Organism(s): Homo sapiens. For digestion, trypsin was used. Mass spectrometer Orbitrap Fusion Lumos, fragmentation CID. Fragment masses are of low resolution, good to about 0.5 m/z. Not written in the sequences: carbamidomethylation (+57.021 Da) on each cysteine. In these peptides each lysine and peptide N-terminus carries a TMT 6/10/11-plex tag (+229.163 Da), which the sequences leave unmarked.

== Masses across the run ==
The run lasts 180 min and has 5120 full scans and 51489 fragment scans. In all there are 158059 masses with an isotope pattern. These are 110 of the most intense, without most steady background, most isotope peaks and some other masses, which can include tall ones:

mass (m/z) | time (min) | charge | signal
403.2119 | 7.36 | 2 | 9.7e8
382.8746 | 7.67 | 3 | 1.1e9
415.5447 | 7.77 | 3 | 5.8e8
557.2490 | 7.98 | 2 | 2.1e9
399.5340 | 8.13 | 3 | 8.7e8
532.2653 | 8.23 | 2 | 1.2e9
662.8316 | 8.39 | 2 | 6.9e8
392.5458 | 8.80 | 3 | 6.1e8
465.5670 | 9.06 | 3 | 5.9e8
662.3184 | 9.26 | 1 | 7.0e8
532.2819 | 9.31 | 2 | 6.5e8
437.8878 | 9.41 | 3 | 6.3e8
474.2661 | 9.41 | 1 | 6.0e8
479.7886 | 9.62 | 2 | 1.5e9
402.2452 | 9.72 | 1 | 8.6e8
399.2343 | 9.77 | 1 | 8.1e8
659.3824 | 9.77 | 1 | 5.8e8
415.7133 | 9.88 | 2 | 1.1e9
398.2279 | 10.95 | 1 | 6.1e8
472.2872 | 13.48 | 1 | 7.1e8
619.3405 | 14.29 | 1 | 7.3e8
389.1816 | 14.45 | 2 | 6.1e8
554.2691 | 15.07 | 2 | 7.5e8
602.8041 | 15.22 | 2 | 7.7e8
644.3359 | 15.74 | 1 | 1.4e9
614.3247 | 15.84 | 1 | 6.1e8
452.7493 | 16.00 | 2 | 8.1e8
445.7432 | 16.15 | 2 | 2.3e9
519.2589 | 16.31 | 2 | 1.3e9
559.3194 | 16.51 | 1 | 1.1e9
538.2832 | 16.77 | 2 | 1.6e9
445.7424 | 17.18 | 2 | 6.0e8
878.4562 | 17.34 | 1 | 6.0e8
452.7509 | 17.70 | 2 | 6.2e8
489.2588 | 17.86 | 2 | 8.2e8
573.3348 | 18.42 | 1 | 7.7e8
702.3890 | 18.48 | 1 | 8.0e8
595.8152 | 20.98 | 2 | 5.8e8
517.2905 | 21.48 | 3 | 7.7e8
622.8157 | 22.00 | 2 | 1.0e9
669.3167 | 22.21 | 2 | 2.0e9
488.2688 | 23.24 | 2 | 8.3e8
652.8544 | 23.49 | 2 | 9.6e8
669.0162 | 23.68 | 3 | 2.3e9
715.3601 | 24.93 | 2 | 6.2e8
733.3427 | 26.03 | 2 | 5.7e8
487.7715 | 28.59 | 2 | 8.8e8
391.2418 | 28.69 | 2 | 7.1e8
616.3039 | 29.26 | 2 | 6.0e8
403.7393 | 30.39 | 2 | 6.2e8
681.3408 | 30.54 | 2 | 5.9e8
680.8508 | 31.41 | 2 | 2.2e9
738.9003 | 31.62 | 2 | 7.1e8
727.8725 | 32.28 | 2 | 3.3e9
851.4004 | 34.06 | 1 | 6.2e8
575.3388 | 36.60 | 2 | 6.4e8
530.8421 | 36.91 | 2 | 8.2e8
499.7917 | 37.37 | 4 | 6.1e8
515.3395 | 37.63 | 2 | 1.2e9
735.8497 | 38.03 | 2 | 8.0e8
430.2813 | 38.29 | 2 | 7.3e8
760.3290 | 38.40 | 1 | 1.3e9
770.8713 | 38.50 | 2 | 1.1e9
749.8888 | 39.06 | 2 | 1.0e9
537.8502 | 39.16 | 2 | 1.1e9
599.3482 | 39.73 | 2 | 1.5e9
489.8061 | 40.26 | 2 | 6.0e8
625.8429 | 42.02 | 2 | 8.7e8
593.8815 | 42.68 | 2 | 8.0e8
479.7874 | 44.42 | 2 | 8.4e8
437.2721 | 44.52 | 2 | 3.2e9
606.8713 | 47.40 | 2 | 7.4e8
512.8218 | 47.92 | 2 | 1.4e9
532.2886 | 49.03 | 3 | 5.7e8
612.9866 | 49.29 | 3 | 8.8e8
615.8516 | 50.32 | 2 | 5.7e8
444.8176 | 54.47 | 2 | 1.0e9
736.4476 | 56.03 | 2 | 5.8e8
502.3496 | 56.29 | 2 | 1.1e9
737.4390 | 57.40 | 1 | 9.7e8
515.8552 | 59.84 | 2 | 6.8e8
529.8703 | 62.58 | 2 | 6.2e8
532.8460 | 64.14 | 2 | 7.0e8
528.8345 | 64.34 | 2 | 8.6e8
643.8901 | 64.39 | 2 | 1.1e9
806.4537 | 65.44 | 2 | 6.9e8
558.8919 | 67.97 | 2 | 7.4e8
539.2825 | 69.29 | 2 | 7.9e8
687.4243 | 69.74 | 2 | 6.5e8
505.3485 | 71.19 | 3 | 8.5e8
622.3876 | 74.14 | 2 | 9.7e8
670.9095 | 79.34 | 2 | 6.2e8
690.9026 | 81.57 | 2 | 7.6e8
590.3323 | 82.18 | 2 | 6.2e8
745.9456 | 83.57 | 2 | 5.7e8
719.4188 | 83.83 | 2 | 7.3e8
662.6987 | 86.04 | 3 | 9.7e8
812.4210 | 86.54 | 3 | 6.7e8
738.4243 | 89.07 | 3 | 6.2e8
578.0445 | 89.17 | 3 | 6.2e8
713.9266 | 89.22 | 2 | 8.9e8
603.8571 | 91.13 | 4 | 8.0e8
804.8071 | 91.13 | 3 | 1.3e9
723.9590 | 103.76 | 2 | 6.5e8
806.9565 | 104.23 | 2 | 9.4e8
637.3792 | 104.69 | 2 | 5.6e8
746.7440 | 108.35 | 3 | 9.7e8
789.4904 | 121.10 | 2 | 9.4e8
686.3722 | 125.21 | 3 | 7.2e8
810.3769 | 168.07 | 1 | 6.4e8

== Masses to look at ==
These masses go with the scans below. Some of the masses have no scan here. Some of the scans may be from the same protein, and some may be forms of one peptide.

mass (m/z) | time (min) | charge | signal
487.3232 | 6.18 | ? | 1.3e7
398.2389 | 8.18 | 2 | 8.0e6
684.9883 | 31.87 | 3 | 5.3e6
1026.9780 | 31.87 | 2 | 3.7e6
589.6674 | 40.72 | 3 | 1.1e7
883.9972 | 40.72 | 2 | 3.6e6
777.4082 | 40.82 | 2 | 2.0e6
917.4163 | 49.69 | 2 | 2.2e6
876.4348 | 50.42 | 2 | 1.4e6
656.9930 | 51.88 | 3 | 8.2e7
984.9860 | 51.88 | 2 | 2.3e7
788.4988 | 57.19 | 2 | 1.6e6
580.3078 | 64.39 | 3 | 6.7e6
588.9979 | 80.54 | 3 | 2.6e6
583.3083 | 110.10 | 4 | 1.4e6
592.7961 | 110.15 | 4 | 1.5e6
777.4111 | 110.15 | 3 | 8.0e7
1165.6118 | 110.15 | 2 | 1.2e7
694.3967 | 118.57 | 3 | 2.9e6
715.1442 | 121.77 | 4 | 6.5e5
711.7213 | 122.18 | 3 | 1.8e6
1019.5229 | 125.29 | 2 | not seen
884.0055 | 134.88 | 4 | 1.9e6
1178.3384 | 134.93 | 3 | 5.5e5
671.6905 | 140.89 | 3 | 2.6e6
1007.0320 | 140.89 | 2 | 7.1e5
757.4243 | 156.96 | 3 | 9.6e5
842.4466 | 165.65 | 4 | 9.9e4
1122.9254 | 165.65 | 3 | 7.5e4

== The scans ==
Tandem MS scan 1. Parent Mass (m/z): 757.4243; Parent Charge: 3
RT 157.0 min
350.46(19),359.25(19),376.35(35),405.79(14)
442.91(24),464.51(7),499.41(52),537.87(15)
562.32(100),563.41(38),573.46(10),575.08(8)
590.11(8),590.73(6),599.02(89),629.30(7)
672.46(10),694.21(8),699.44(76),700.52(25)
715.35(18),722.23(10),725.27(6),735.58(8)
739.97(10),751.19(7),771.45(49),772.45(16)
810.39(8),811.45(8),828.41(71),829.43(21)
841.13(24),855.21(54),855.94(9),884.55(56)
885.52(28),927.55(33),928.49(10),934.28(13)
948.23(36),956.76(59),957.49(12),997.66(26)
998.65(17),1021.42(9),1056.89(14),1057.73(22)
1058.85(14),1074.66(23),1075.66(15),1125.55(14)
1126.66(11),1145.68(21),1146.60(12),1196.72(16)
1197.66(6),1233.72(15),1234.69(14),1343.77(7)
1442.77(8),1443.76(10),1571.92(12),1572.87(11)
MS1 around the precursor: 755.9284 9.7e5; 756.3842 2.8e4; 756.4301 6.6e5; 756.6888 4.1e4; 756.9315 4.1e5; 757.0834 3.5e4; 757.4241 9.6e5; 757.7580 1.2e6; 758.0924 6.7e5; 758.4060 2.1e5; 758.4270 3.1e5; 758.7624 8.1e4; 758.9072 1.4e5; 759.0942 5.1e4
Fragment assignments:
y1 376.35
y2 562.32
y3 699.44
y3 2+ 350.46
y4 828.41
y5 927.55
y5 2+ 464.51
y6 1074.66
y6 2+ 537.87
y7 1145.68
y7 2+ 573.46
y9 2+ 694.21
y14 2+ 956.76
b1 359.25
b5 771.45
b6 884.55
b6 2+ 442.91
b7 997.66
b7 2+ 499.41
b8 1125.55
b9 1196.72
b9 2+ 599.02
b10 1343.77
b10 2+ 672.46
b11 1442.77
b11 2+ 722.23
b12 1571.92
b13 2+ 855.21
b14 2+ 948.23
y4-H2O 810.39
y4-NH3 811.45
b9-H2O 2+ 590.11
y3 isotope 700.52
b5 isotope 772.45
y4 isotope 829.43
b6 isotope 885.52
y5 isotope 928.49
b7 isotope 998.65
y6 isotope 1075.66
b8 isotope 1126.66
y7 isotope 1146.60
b9 isotope 1197.66
b12 isotope 1572.87
Match: EPSIDLLQAFVEHWK
Reliability: 0.99
Source protein: FHF complex subunit HOOK-interacting protein 2B (FHIP2B, Q86V87)

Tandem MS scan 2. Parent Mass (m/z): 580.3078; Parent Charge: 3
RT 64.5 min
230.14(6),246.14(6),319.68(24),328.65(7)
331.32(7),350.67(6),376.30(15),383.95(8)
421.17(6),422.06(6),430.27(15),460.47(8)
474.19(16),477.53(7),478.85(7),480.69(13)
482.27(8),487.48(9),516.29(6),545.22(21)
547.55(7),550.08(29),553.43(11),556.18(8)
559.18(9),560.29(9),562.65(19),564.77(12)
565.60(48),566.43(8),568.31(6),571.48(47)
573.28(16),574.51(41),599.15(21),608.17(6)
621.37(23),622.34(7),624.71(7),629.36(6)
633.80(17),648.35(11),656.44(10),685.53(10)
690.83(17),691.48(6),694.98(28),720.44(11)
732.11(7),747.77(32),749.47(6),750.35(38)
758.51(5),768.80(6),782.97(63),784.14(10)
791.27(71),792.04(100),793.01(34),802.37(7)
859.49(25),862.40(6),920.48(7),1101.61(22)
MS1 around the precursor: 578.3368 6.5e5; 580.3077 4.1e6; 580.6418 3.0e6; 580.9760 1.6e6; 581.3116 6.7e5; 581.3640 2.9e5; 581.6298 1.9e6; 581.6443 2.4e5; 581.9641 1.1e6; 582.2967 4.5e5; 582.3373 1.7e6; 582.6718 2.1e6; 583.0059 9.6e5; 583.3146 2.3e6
Fragment assignments:
y3 2+ 246.14
y4 2+ 319.68
y11 2+ 690.83
b3 573.28
b5 802.37
b6 859.49
b6 2+ 430.27
b8 1101.61
b11 2+ 782.97
y3-NH3 474.19
y4-NH3 621.37
y5-H2O 749.47
y5-NH3 750.35
y6-H2O 862.40
y7-NH3 920.48
b4-H2O 656.44
a3 545.22
b2 or y7-H2O 2+ 460.47
precursor-H2O 3+ 574.51
y4-NH3 isotope 622.34
Match: ETLTQGLEFCRR
Reliability: 0.99
Source protein: Lanosterol synthase (LSS, P48449)

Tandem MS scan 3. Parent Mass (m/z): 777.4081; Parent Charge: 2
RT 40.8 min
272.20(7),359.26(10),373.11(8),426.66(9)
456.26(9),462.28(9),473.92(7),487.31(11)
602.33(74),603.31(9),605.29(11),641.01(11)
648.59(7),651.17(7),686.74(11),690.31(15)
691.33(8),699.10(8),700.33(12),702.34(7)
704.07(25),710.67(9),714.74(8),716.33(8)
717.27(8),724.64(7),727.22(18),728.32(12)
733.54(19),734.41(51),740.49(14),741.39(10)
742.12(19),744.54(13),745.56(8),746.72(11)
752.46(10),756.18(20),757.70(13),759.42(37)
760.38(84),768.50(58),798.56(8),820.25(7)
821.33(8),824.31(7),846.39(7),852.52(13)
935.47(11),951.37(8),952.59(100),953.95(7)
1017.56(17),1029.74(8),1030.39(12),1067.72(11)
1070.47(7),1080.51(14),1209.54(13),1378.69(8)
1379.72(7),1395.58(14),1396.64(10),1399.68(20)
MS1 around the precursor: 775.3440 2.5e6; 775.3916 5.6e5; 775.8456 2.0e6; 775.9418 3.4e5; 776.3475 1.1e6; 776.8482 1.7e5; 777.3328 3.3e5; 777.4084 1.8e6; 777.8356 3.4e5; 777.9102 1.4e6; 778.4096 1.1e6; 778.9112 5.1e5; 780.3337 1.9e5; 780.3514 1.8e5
Fragment assignments:
y6 702.34
y8 952.59
y9 1067.72
b1 359.26
b2 487.31
b3 602.33
b5 852.52
b6 951.37
b7 1080.51
b8 1209.54
b8 2+ 605.29
y4-H2O 456.26
y7-NH3 798.56
y8-NH3 935.47
precursor-H2O 2+ 768.50
Match: EQDHLVEEVAR
Reliability: 0.99
Source protein: HAUS augmin-like complex subunit 6 (HAUS6, Q7Z4H7)

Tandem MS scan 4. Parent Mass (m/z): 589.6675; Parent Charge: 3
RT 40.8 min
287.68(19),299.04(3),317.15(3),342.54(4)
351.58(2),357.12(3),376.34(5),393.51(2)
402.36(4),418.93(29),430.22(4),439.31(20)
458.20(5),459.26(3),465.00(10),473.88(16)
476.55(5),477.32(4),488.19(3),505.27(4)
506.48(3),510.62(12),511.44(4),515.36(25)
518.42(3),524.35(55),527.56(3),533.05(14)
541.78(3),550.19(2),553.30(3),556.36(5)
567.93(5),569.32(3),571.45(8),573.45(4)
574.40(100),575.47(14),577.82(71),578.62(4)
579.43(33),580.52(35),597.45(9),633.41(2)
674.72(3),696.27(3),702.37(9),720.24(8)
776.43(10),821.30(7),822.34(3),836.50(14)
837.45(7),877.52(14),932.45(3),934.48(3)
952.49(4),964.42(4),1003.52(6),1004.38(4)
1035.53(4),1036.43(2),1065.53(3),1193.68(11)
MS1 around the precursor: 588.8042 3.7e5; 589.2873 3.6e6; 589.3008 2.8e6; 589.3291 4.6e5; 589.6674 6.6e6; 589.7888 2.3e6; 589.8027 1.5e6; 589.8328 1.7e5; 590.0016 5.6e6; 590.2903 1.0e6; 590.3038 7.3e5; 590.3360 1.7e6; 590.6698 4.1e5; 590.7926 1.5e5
Fragment assignments:
y1 376.34
y3 574.40
y3 2+ 287.68
y4 702.37
y5 2+ 402.36
b6 776.43
b7 877.52
b7 2+ 439.31
b9 1065.53
b10 1193.68
b10 2+ 597.45
y3-H2O 556.36
b8-H2O 2+ 473.88
b9-H2O 2+ 524.35
y3 isotope 575.47
Match: ASSTSLTSTQPTK
Reliability: 0.99
Source protein: Nuclear pore complex protein Nup214 (NUP214, P35658)

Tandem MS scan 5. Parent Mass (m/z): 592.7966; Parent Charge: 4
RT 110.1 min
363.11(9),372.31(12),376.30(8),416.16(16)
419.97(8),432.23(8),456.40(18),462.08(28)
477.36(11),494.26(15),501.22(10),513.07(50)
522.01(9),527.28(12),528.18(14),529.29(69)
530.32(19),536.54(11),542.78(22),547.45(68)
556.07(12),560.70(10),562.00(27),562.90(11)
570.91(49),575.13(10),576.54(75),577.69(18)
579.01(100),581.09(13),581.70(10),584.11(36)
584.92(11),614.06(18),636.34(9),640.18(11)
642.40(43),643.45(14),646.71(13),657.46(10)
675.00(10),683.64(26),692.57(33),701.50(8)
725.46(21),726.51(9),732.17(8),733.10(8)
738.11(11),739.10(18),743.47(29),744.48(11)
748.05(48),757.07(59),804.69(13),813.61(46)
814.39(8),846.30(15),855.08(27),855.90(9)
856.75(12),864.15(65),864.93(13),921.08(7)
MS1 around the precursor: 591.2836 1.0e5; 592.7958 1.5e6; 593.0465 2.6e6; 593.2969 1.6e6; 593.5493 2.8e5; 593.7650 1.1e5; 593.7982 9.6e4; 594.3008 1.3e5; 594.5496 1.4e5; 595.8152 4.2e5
Fragment assignments:
y4 432.23
y6 657.46
y13 2+ 692.57
y14 2+ 757.07
y15 2+ 813.61
y16 2+ 864.15
b2 416.16
b3 529.29
b4 642.40
b5 743.47
a3 501.22
b5-H2O or b12-H2O 2+ 725.46
b14 2+ or b6 856.75
b3 isotope 530.32
b4 isotope 643.45
b5 isotope 744.48
Match: EGIITIESQDGGPFPQLGSR with a calcium ion in place of two protons (+37.947 Da) (unlocalised)
Reliability: 0.90
Source protein: Integrin beta-4 (ITGB4, P16144)

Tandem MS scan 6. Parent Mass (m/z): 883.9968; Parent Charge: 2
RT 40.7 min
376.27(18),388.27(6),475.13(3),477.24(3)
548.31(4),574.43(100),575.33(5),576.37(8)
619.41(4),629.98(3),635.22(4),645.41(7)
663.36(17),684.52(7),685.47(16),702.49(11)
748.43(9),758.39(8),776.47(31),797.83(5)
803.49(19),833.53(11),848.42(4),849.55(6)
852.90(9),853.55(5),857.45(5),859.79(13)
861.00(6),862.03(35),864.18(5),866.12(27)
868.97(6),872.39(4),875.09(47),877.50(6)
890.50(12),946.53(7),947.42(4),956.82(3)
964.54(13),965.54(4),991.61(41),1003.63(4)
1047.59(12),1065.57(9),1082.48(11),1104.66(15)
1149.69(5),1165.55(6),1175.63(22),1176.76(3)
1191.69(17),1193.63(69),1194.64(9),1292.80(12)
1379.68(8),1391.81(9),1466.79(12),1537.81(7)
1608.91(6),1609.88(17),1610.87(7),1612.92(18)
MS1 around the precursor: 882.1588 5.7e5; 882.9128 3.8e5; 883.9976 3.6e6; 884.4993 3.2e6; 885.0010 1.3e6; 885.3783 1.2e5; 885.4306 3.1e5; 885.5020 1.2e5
The same neutral mass as scan 4, at another charge and at about the same time. The peaks in common include scan 4's b6, b7, b9, b10, y1, y3 and y4.
Fragment assignments:
y1 376.27
y2 477.24
y3 574.43
y4 702.49
y5 803.49
y6 890.50
y7 991.61
y8 1104.66
y9 1191.69
y10 1292.80
y11 1379.68
y12 1466.79
b2 388.27
b4 576.37
b5 663.36
b6 776.47
b7 877.50
b8 964.54
b9 1065.57
b10 1193.63
b12 1391.81
y4-H2O 684.52
y4-NH3 685.47
b5-H2O 645.41
b6-H2O 758.39
b8-H2O 946.53
b9-H2O 1047.59
b10-H2O 1175.63
a4 548.31
a6 748.43
a7 849.55
a10 1165.55
precursor-H2O 2+ 875.09
y3 isotope 575.33
b8-H2O isotope 947.42
b8 isotope 965.54
b10-H2O isotope 1176.76
b10 isotope 1194.64
Match: ASSTSLTSTQPTK
Reliability: 0.99
Source protein: Nuclear pore complex protein Nup214 (NUP214, P35658)

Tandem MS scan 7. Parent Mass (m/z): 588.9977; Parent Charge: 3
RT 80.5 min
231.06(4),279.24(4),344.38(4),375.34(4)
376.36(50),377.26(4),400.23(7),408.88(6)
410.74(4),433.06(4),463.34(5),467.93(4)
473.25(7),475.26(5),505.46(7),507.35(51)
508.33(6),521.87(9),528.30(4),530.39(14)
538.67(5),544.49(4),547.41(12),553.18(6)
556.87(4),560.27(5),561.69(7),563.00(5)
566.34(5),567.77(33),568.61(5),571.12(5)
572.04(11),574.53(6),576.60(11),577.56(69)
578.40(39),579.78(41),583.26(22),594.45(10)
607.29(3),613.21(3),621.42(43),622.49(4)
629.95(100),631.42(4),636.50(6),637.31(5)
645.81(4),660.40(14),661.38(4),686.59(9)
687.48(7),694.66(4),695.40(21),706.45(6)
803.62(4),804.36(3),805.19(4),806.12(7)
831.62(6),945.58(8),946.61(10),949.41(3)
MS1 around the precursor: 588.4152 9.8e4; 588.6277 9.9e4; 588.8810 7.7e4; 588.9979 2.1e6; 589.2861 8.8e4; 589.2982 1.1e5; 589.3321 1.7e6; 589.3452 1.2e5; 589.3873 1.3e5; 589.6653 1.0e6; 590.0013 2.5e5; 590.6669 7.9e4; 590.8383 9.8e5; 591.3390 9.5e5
Fragment assignments:
y1 376.36
y2 507.35
y3 578.40
y4 706.45
y6 2+ 467.93
b2 400.23
b3 547.41
b4 660.40
b6 831.62
b7 945.58
b8 2+ 530.39
b9 2+ 594.45
b10 2+ 629.95
b11 2+ 695.40
b11-H2O 2+ 686.59
precursor-H2O 3+ 583.26
y1 isotope 377.26
y2 isotope 508.33
b4 isotope 661.38
Match: GIFLGNNNQAMK
Reliability: 0.99
Source protein: Dedicator of cytokinesis protein 4 (DOCK4, Q8N1I0)

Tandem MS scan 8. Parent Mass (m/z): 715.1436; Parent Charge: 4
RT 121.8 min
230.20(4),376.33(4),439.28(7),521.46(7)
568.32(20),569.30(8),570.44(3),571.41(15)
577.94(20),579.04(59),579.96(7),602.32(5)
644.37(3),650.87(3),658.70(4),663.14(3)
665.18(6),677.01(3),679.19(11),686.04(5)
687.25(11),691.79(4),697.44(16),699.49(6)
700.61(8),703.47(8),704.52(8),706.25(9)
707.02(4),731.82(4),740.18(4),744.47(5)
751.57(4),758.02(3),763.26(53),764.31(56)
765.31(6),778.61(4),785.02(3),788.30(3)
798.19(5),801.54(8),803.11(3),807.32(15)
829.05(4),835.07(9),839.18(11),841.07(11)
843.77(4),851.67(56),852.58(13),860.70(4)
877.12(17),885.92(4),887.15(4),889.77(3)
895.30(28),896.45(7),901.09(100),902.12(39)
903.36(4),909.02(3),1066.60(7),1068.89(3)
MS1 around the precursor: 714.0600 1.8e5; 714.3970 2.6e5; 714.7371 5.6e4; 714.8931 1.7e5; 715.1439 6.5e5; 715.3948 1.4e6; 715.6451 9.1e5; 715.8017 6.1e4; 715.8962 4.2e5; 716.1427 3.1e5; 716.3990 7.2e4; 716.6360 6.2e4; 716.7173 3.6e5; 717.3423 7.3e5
Fragment assignments:
y3 439.28
y4 568.32
y6 740.18
y8 2+ 577.94
y10 2+ 686.04
y11 2+ 751.57
y13 2+ 851.67
y14 2+ 909.02
y16 3+ 763.26
y18 3+ 839.18
b3 571.41
b6 2+ 579.04
b8 2+ 679.19
b9 2+ 744.47
b15 3+ 764.31
b16 3+ 807.32
b17 3+ 841.07
b18 3+ 895.30
y4 isotope 569.30
Match: LIDKLDSLMSEGKGDETYR
Reliability: 0.99
Source protein: Dedicator of cytokinesis protein 4 (DOCK4, Q8N1I0)

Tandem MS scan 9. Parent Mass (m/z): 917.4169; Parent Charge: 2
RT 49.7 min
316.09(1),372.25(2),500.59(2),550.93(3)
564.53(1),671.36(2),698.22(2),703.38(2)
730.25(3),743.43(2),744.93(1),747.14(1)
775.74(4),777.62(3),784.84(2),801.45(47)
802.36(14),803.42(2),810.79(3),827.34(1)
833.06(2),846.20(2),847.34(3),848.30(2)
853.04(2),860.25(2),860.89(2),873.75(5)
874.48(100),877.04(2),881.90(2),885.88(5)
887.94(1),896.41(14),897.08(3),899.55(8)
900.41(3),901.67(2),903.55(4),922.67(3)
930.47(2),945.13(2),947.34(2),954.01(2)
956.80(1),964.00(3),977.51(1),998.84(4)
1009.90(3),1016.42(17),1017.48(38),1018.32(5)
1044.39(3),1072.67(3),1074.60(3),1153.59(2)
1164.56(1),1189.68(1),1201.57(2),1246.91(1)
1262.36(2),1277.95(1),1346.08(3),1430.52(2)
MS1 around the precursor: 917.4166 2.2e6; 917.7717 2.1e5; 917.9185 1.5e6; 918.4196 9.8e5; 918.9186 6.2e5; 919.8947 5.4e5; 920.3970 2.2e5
Fragment assignments: -
Match: no confident match

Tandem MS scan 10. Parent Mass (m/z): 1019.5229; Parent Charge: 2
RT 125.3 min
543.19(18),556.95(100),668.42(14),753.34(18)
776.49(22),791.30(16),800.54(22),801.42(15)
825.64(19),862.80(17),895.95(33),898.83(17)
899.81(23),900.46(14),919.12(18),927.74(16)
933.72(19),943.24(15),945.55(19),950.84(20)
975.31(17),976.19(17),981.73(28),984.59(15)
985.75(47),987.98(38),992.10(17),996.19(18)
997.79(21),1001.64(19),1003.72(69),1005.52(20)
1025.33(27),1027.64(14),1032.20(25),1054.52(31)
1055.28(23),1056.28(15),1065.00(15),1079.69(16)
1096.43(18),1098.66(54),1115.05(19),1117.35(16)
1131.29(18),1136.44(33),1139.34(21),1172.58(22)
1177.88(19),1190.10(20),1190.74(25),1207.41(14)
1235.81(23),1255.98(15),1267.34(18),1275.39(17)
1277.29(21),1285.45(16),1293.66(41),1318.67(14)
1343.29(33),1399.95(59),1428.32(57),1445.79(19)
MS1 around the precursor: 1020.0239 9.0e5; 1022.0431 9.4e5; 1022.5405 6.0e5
Fragment assignments:
y6 984.59
y8 1172.58
y10 1445.79
b4 753.34
b7 1054.52
Match: ESFCITSFLCSTK
Reliability: 0.90
Source protein: Dedicator of cytokinesis protein 4 (DOCK4, Q8N1I0)

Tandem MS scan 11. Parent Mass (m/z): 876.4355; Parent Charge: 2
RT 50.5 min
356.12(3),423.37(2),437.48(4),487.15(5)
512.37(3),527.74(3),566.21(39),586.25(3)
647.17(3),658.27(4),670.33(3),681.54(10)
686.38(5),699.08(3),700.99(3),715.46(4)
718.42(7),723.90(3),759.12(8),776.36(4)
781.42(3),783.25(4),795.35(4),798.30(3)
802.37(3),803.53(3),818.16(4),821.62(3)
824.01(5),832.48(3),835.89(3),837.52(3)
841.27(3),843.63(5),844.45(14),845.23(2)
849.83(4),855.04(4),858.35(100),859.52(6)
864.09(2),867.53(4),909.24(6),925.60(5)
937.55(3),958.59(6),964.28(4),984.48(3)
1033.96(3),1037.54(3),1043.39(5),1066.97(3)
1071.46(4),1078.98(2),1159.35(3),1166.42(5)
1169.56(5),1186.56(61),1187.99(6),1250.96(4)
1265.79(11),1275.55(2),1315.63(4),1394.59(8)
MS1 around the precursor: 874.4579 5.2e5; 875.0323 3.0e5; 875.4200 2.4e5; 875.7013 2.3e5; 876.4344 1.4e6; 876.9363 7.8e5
Fragment assignments:
y4 566.21
y5 681.54
y8 1037.54
y9 1166.42
y10 1265.79
y11 1394.59
b2 487.15
b3 586.25
b4 715.46
b5 844.45
b6 958.59
b7 1071.46
b8 1186.56
b9 1315.63
y6-H2O 776.36
b8-NH3 1169.56
Match: QEVEENLN[Deamidated]EVYR
Reliability: 0.99
Source protein: Integrin beta-4 (ITGB4, P16144)

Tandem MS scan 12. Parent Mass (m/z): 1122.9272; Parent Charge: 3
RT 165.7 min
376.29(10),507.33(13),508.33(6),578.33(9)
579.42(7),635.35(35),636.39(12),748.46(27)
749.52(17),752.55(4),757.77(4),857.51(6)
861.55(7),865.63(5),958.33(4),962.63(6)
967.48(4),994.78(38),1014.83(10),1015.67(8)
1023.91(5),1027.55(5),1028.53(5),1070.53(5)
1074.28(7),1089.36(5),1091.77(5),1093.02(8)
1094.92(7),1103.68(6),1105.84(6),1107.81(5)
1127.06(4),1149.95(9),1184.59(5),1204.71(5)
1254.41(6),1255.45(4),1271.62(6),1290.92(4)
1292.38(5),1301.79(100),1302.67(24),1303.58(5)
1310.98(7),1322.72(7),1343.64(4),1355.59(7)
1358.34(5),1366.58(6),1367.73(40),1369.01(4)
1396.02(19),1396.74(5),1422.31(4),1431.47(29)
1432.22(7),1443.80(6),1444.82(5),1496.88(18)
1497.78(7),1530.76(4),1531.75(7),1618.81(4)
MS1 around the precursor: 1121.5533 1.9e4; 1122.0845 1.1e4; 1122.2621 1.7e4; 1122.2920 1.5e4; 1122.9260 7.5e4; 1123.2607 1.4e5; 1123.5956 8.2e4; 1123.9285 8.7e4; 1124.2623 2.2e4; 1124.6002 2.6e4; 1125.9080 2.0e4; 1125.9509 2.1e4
Fragment assignments:
y1 376.29
y2 507.33
y3 578.33
y4 635.35
y5 748.46
y6 861.55
y8 1091.77
b7 1027.55
b9 1271.62
b11 1443.80
b12 1530.76
b18 2+ 1074.28
y13-H2O 1618.81
b17-H2O 2+ 1014.83
y4 isotope 636.39
b11 isotope 1444.82
Match: DPPVILYDEATSSLDSITEETILGAMK
Reliability: 0.90
Source protein: Iron-sulfur clusters transporter ABCB7, mitochondrial (ABCB7, O75027)

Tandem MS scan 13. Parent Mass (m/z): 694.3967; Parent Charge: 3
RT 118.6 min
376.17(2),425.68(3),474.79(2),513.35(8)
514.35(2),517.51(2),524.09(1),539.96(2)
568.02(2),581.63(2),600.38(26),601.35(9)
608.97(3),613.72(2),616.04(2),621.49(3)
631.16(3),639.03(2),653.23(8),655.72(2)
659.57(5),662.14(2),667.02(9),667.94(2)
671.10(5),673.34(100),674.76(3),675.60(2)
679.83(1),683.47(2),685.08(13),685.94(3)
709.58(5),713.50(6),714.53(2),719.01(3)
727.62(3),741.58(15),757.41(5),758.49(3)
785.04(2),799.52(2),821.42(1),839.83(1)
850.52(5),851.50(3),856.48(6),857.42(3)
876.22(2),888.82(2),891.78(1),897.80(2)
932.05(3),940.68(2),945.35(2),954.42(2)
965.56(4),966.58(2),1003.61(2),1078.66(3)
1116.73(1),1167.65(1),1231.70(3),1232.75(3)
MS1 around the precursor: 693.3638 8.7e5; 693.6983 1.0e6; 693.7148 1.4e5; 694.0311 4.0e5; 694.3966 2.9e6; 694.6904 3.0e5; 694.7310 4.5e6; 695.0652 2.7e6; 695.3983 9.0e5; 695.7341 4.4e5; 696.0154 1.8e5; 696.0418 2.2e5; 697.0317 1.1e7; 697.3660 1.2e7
Fragment assignments:
y5 600.38
y6 713.50
y7 850.52
y8 965.56
y9 1078.66
b3 513.35
b5 757.41
b6 856.48
b8 1116.73
b9 1231.70
b10 2+ 685.08
b11 2+ 741.58
b3 isotope 514.35
y5 isotope 601.35
y6 isotope 714.53
b5 isotope 758.49
y7 isotope 851.50
b6 isotope 857.42
y8 isotope 966.58
b9 isotope 1232.75
Match: ALVPFVM[Oxidation]IDHIPNTIR
Reliability: 0.99
Source protein: tRNA (32-2'-O)-methyltransferase regulator THADA (THADA, Q6YHU6)

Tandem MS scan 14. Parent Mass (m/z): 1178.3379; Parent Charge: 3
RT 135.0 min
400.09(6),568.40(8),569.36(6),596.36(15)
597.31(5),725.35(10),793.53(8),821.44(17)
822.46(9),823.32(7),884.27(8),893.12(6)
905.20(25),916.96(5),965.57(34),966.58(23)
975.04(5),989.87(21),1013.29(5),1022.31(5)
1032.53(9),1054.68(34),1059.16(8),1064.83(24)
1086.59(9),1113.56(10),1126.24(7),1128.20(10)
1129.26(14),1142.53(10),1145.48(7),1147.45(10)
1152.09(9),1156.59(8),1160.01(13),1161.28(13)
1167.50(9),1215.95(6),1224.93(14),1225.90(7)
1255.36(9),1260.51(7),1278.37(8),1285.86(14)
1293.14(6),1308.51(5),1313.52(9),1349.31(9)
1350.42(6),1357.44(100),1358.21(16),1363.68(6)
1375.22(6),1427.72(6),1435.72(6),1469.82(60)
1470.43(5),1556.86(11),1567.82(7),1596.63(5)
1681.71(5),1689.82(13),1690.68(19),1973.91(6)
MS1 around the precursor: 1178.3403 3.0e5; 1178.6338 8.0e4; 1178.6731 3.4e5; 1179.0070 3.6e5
Fragment assignments:
y10 965.57
y12 1435.72
y17 2+ 989.87
y23 2+ 1308.51
y24 3+ 905.20
y28 2+ 1567.82
b2 400.09
b4 596.36
b6 821.44
b9 1086.59
a4 568.40
a6 793.53
b4 isotope 597.31
b6 isotope 822.46
y10 isotope 966.58
Match: LGPVPQPPAPQDEPVFAQLKPVLGAANPAR
Reliability: 0.90
Source protein: Krueppel-like factor 5 (KLF5, Q13887)

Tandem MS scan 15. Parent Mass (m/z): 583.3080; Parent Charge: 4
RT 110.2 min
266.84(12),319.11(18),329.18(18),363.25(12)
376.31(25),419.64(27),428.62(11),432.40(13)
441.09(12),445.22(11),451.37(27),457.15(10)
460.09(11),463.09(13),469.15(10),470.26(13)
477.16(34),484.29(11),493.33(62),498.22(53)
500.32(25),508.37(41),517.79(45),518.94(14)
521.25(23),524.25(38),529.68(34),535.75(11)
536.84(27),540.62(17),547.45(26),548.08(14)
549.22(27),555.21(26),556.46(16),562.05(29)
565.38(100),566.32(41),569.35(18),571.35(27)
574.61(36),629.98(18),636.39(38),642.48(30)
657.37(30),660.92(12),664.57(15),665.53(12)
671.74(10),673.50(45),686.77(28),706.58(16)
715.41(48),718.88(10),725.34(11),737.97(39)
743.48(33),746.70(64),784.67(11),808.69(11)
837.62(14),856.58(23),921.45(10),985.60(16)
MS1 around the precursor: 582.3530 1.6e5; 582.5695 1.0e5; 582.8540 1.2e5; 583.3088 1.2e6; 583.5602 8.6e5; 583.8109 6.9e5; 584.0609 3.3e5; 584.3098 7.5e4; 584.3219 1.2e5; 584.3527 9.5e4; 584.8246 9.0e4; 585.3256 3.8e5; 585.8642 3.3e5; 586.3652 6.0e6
Against scan 5, this peptide measures about 37.95 Da lighter. The peaks in common include scan 5's b4, b5, y4 and y6. Shifted by that mass, divided by the ion's charge: that scan's y13 2+ to 673.50, y14 2+ to 737.97.
Fragment assignments:
y3 319.11
y4 432.40
y6 657.37
y10 2+ 508.37
y12 2+ 629.98
y13 2+ 673.50
y14 2+ 737.97
b4 642.48
b5 743.48
b6 856.58
b7 985.60
b12 2+ 715.41
b14 2+ 837.62
b12-H2O 2+ 706.58
Match: EGIITIESQDGGPFPQLGSR
Reliability: 0.99
Source protein: Integrin beta-4 (ITGB4, P16144)

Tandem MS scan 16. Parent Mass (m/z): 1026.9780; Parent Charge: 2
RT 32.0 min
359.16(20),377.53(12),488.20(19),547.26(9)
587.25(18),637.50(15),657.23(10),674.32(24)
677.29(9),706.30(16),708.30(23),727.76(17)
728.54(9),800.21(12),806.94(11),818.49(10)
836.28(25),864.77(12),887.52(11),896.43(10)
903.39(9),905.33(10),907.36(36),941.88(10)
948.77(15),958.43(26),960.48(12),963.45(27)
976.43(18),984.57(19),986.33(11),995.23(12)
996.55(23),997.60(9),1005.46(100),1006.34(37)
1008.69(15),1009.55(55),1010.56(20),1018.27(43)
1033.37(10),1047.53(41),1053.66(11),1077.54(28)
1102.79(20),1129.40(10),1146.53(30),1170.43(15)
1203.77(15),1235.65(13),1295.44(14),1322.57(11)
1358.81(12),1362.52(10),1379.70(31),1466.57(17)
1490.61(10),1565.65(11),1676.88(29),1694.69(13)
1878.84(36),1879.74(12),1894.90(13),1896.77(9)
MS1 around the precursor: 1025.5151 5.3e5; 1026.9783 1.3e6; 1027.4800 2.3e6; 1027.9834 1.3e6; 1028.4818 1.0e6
Fragment assignments:
y6 677.29
y8 907.36
y10 1077.54
y12 1235.65
y13 1322.57
y14 1379.70
y15 1466.57
y16 1565.65
y17 1694.69
b1 359.16
b2 488.20
b3 587.25
b4 674.32
b6 818.49
b7 905.33
b8 976.43
b9 1047.53
b10 1146.53
b13 1490.61
b15 1676.88
b17 1878.84
y14-NH3 1362.52
b7-H2O 887.52
b8-H2O 958.43
precursor-H2O 2+ 1018.27
b17 isotope 1879.74
Match: EEVSGSSAAVTENADSDR
Reliability: 0.99
Source protein: Protein ITPRID2 (ITPRID2, P28290)

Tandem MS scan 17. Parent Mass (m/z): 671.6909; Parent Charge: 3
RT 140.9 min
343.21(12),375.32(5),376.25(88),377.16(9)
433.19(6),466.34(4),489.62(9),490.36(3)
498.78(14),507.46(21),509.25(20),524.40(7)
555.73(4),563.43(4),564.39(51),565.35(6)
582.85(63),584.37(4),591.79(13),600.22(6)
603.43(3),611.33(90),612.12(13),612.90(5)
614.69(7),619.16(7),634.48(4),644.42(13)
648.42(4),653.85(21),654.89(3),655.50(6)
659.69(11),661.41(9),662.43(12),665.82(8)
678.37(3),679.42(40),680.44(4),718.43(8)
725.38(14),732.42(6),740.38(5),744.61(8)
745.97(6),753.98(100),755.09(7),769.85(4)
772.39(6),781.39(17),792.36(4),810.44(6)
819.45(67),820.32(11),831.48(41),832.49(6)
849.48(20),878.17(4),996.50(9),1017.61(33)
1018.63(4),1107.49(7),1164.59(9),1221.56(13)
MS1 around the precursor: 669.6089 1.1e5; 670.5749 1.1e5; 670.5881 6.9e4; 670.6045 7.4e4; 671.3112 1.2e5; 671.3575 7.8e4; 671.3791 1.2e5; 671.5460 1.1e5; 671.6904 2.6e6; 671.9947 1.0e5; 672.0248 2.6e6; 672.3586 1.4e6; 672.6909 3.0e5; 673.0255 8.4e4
Fragment assignments:
y1 376.25
y2 507.46
y3 564.39
y4 679.42
y5 792.36
y6 849.48
y7 996.50
y7 2+ 498.78
y8 2+ 591.79
y9 2+ 648.42
b1 343.21
b4 718.43
b5 831.48
b6 1017.61
b6 2+ 509.25
b7 1164.59
b7 2+ 582.85
b8 1221.56
b8 2+ 611.33
b10 2+ 725.38
b11 2+ 753.98
b12 2+ 819.45
y4-H2O 661.41
y4-NH3 662.43
b12-H2O 2+ 810.44
y1 isotope 377.16
y3 isotope 565.35
y4 isotope 680.44
b6 isotope 1018.63
Match: IPDYLWM[Oxidation]GLDGMK
Reliability: 0.99
Source protein: Lanosterol synthase (LSS, P48449)

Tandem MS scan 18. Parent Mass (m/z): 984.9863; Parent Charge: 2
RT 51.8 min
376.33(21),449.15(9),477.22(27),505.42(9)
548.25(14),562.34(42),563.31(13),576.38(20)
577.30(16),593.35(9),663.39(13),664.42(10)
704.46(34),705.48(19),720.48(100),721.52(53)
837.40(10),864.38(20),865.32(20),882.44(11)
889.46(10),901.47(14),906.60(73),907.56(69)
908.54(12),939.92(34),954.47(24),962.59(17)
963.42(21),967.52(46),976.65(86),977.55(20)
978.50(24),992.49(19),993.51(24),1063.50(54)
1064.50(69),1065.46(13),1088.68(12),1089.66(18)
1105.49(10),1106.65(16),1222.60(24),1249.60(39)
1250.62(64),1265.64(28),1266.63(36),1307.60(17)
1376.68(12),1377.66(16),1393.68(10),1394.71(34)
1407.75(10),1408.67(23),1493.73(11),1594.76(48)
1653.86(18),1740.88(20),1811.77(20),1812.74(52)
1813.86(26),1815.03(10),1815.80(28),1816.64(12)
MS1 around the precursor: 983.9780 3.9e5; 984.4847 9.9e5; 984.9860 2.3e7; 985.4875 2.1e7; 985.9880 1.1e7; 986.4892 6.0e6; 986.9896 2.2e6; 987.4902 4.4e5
Fragment assignments:
y1 376.33
y2 505.42
y3 562.34
y4 663.39
y5 720.48
y6 906.60
y7 977.55
y8 1105.49
y9 1265.64
y10 1393.68
b2 477.22
b3 576.38
b4 704.46
b5 864.38
b6 992.49
b7 1063.50
b8 1249.60
b10 1407.75
y6-NH3 889.46
y8-NH3 1088.68
y10-NH3 1376.68
a2 449.15
a3 548.25
y3 isotope 563.31
b4 isotope 705.48
y5 isotope 721.52
Match: SCVQCQAWGTGEK
Reliability: 0.99
Source protein: Integrin beta-4 (ITGB4, P16144)

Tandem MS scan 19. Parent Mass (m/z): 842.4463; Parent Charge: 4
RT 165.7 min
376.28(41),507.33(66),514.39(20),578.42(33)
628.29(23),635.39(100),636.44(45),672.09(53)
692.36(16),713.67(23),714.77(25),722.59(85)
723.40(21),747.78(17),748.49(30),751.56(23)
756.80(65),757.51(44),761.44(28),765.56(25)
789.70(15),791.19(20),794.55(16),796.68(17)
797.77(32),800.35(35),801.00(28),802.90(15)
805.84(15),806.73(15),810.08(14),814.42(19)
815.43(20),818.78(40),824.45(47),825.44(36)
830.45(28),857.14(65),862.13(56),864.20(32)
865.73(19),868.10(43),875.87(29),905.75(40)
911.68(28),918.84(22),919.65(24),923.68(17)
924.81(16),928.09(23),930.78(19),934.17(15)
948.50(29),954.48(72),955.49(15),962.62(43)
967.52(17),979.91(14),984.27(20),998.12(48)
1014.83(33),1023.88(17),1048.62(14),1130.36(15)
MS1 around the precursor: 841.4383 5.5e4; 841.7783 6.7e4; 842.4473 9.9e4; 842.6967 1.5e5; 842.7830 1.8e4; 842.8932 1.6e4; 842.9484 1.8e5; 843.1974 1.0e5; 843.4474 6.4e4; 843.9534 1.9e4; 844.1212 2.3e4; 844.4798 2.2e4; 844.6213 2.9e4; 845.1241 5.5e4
Same neutral mass as scan 12, in a different charge state and at about the same time. Recurring here: scan 12's y1, y2, y3, y4 and y5.
Fragment assignments:
y1 376.28
y2 507.33
y3 578.42
y4 635.39
y5 748.49
y7 962.62
y12 2+ 761.44
y13 2+ 818.78
y18 2+ 1048.62
b5 751.56
b15 2+ 923.68
b17 2+ 1023.88
b14-H2O 2+ 857.14
y4 isotope 636.44
Match: DPPVILYDEATSSLDSITEETILGAMK
Reliability: 0.99
Source protein: Iron-sulfur clusters transporter ABCB7, mitochondrial (ABCB7, O75027)

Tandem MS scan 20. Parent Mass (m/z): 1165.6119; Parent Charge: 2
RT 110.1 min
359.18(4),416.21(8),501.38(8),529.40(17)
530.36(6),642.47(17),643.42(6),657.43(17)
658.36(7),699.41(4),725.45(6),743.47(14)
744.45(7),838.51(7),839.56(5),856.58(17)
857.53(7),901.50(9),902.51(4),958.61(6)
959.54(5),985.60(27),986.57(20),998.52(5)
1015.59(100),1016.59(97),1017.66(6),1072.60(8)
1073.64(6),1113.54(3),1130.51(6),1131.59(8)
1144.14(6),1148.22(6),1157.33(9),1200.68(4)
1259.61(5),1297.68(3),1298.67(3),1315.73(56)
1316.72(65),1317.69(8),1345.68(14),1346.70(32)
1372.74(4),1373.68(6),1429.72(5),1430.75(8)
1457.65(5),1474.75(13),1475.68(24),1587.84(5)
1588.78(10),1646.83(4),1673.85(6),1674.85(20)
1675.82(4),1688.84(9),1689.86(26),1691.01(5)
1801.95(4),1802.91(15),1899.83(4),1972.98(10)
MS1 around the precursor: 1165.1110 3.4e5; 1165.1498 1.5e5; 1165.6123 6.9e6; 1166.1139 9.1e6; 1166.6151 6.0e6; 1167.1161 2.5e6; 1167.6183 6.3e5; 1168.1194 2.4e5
Same neutral mass as scan 15, in a different charge state and at about the same time. Recurring here: scan 15's b4, b5, b6, b7 and y6.
Fragment assignments:
y6 657.43
y8 901.50
y9 958.61
y10 1015.59
y11 1130.51
y13 1345.68
y14 1474.75
y15 1587.84
y16 1688.84
y17 1801.95
b1 359.18
b2 416.21
b3 529.40
b4 642.47
b5 743.47
b6 856.58
b7 985.60
b8 1072.60
b9 1200.68
b10 1315.73
b11 1372.74
b12 1429.72
b14 1673.85
y10-NH3 998.52
y11-NH3 1113.54
y14-NH3 1457.65
b5-H2O 725.45
b6-H2O 838.51
b10-H2O 1297.68
a3 501.38
b3 isotope 530.36
b4 isotope 643.42
y6 isotope 658.36
b5 isotope 744.45
b6 isotope 857.53
y8 isotope 902.51
b8 isotope 1073.64
Match: EGIITIESQDGGPFPQLGSR
Reliability: 0.99
Source protein: Integrin beta-4 (ITGB4, P16144)

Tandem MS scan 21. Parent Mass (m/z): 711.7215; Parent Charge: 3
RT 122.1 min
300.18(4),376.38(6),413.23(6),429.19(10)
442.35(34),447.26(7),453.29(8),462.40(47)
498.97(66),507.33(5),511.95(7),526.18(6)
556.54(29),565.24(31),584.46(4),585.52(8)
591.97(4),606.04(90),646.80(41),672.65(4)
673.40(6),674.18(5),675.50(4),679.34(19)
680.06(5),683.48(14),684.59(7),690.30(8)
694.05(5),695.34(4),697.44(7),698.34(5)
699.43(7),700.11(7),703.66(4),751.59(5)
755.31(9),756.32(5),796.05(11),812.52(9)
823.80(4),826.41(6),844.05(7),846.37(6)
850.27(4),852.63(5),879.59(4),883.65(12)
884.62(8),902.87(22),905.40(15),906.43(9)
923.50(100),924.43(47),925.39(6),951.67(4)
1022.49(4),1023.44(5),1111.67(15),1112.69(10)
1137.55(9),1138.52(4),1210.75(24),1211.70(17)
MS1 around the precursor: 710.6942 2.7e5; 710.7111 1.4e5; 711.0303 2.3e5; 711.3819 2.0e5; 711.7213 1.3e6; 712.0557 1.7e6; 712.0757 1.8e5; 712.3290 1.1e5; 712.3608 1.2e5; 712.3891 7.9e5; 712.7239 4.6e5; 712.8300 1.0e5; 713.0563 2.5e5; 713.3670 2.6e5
Fragment assignments:
y4 526.18
y7 755.31
y8 826.41
y9 923.50
y9 2+ 462.40
y10 1022.49
y10 2+ 511.95
y11 1137.55
b3 584.46
b4 683.48
b5 812.52
b6 883.65
b6 2+ 442.35
b7 2+ 498.97
b8 1111.67
b9 1210.75
b9 2+ 606.04
b16 2+ 951.67
y9-H2O 905.40
y9-H3PO4 2+ 413.23
b16-H3PO4 2+ 902.87
b2-H2O or y9-H2O 2+ 453.29
b8 2+ or a3 556.54
precursor-H3PO4 3+ 679.34
b4 isotope 684.59
y7 isotope 756.32
b6 isotope 884.62
y9-H2O isotope 906.43
y9 isotope 924.43
b8 isotope 1112.69
y11 isotope 1138.52
b9 isotope 1211.70
Match: QLLVEAIDVPAGTAT[Phospho]LGR
Reliability: 0.55
Other contenders: QLLVEAIDVPAGT[Phospho]ATLGR (confidence 0.40)
Localization is not certain.
Source protein: Integrin beta-4 (ITGB4, P16144)

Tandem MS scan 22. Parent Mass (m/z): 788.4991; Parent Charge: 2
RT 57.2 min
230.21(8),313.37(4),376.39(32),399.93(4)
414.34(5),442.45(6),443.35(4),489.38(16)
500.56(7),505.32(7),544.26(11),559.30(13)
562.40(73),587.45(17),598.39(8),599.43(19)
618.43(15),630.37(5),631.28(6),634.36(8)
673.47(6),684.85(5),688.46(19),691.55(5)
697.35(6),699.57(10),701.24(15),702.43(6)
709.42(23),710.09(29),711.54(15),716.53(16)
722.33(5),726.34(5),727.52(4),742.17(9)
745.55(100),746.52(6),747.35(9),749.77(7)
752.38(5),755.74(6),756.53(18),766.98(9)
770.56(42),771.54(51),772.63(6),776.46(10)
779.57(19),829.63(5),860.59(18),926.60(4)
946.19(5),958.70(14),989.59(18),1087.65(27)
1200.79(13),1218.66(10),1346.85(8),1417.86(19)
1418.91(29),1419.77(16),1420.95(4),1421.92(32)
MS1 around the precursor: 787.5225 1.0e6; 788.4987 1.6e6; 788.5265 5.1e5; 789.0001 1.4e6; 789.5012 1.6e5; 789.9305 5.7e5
Fragment assignments:
y1 376.39
y2 489.38
y3 618.43
y4 747.35
y5 860.59
y6 989.59
b1 587.45
b2 716.53
b3 829.63
b4 958.70
b5 1087.65
b6 1200.79
b2-NH3 699.57
a2 688.46
precursor-H2O 2+ 779.57
Match: KELEELK
Reliability: 0.45
Other contenders: KEIEELK (confidence 0.30); KELEEIK (confidence 0.20)
Mass alone cannot separate the I and L versions.
Source protein: Nuclear pore complex protein Nup214 (NUP214, P35658) (or a close relative)

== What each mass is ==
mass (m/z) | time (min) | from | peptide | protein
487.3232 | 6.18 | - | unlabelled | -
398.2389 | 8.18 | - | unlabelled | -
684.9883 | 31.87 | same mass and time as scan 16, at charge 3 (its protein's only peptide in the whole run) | EEVSGSSAAVTENADSDR | ITPRID2 (rests on one peptide)
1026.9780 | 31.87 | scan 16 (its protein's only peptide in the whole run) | EEVSGSSAAVTENADSDR | ITPRID2 (rests on one peptide)
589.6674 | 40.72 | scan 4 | ASSTSLTSTQPTK | NUP214
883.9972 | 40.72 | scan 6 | ASSTSLTSTQPTK | NUP214
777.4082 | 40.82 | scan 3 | EQDHLVEEVAR | HAUS6
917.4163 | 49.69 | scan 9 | unlabelled | -
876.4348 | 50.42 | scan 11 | QEVEENLN[Deamidated]EVYR | ITGB4
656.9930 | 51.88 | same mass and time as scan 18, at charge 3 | SCVQCQAWGTGEK | ITGB4
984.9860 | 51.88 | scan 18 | SCVQCQAWGTGEK | ITGB4
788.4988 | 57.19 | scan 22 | KELEELK (I or L uncertain) | NUP214 (or a close relative)
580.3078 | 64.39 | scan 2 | ETLTQGLEFCRR | LSS
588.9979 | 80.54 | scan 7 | GIFLGNNNQAMK | DOCK4
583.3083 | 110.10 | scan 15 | EGIITIESQDGGPFPQLGSR | ITGB4
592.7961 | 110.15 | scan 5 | EGIITIESQDGGPFPQLGSR plus a calcium ion in place of two protons (+37.947 Da), site not determined | ITGB4
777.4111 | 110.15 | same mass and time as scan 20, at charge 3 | EGIITIESQDGGPFPQLGSR | ITGB4
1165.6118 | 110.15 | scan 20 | EGIITIESQDGGPFPQLGSR | ITGB4
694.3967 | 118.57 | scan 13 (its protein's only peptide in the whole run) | ALVPFVM[Oxidation]IDHIPNTIR | THADA (rests on one peptide)
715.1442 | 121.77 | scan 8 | LIDKLDSLMSEGKGDETYR | DOCK4
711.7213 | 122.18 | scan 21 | QLLVEAIDVPAGTAT[Phospho]LGR (site uncertain) | ITGB4
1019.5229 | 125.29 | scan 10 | ESFCITSFLCSTK | DOCK4
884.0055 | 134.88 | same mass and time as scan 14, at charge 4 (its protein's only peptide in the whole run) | LGPVPQPPAPQDEPVFAQLKPVLGAANPAR | KLF5 (rests on one peptide)
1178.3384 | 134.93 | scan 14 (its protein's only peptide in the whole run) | LGPVPQPPAPQDEPVFAQLKPVLGAANPAR | KLF5 (rests on one peptide)
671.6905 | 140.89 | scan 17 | IPDYLWM[Oxidation]GLDGMK | LSS
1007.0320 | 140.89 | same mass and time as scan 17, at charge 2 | IPDYLWM[Oxidation]GLDGMK | LSS
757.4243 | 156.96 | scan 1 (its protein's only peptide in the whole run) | EPSIDLLQAFVEHWK | FHIP2B (rests on one peptide)
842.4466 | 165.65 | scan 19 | DPPVILYDEATSSLDSITEETILGAMK | ABCB7
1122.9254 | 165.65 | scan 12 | DPPVILYDEATSSLDSITEETILGAMK | ABCB7

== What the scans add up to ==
- Scans 2 and 17: 2 peptides of Lanosterol synthase (LSS, P48449). These scans cover residues 365-377 and 558-569 of its 732 residues.
- Scans 4, 6 and 22: 2 peptides of Nuclear pore complex protein Nup214 (NUP214, P35658). These scans cover residues 715-721 and 1352-1364 of its 2090 residues. 1 of the peptides could also come from a close relative.
- Scans 5, 11, 15, 18, 20 and 21: 4 peptides of Integrin beta-4 (ITGB4, P16144). These scans cover residues 631-643, 845-856, 959-976 and 1729-1748 of its 1822 residues.
- Scans 7, 8 and 10: 3 peptides of Dedicator of cytokinesis protein 4 (DOCK4, Q8N1I0). These scans cover residues 550-561, 565-577 and 1110-1128 of its 1966 residues.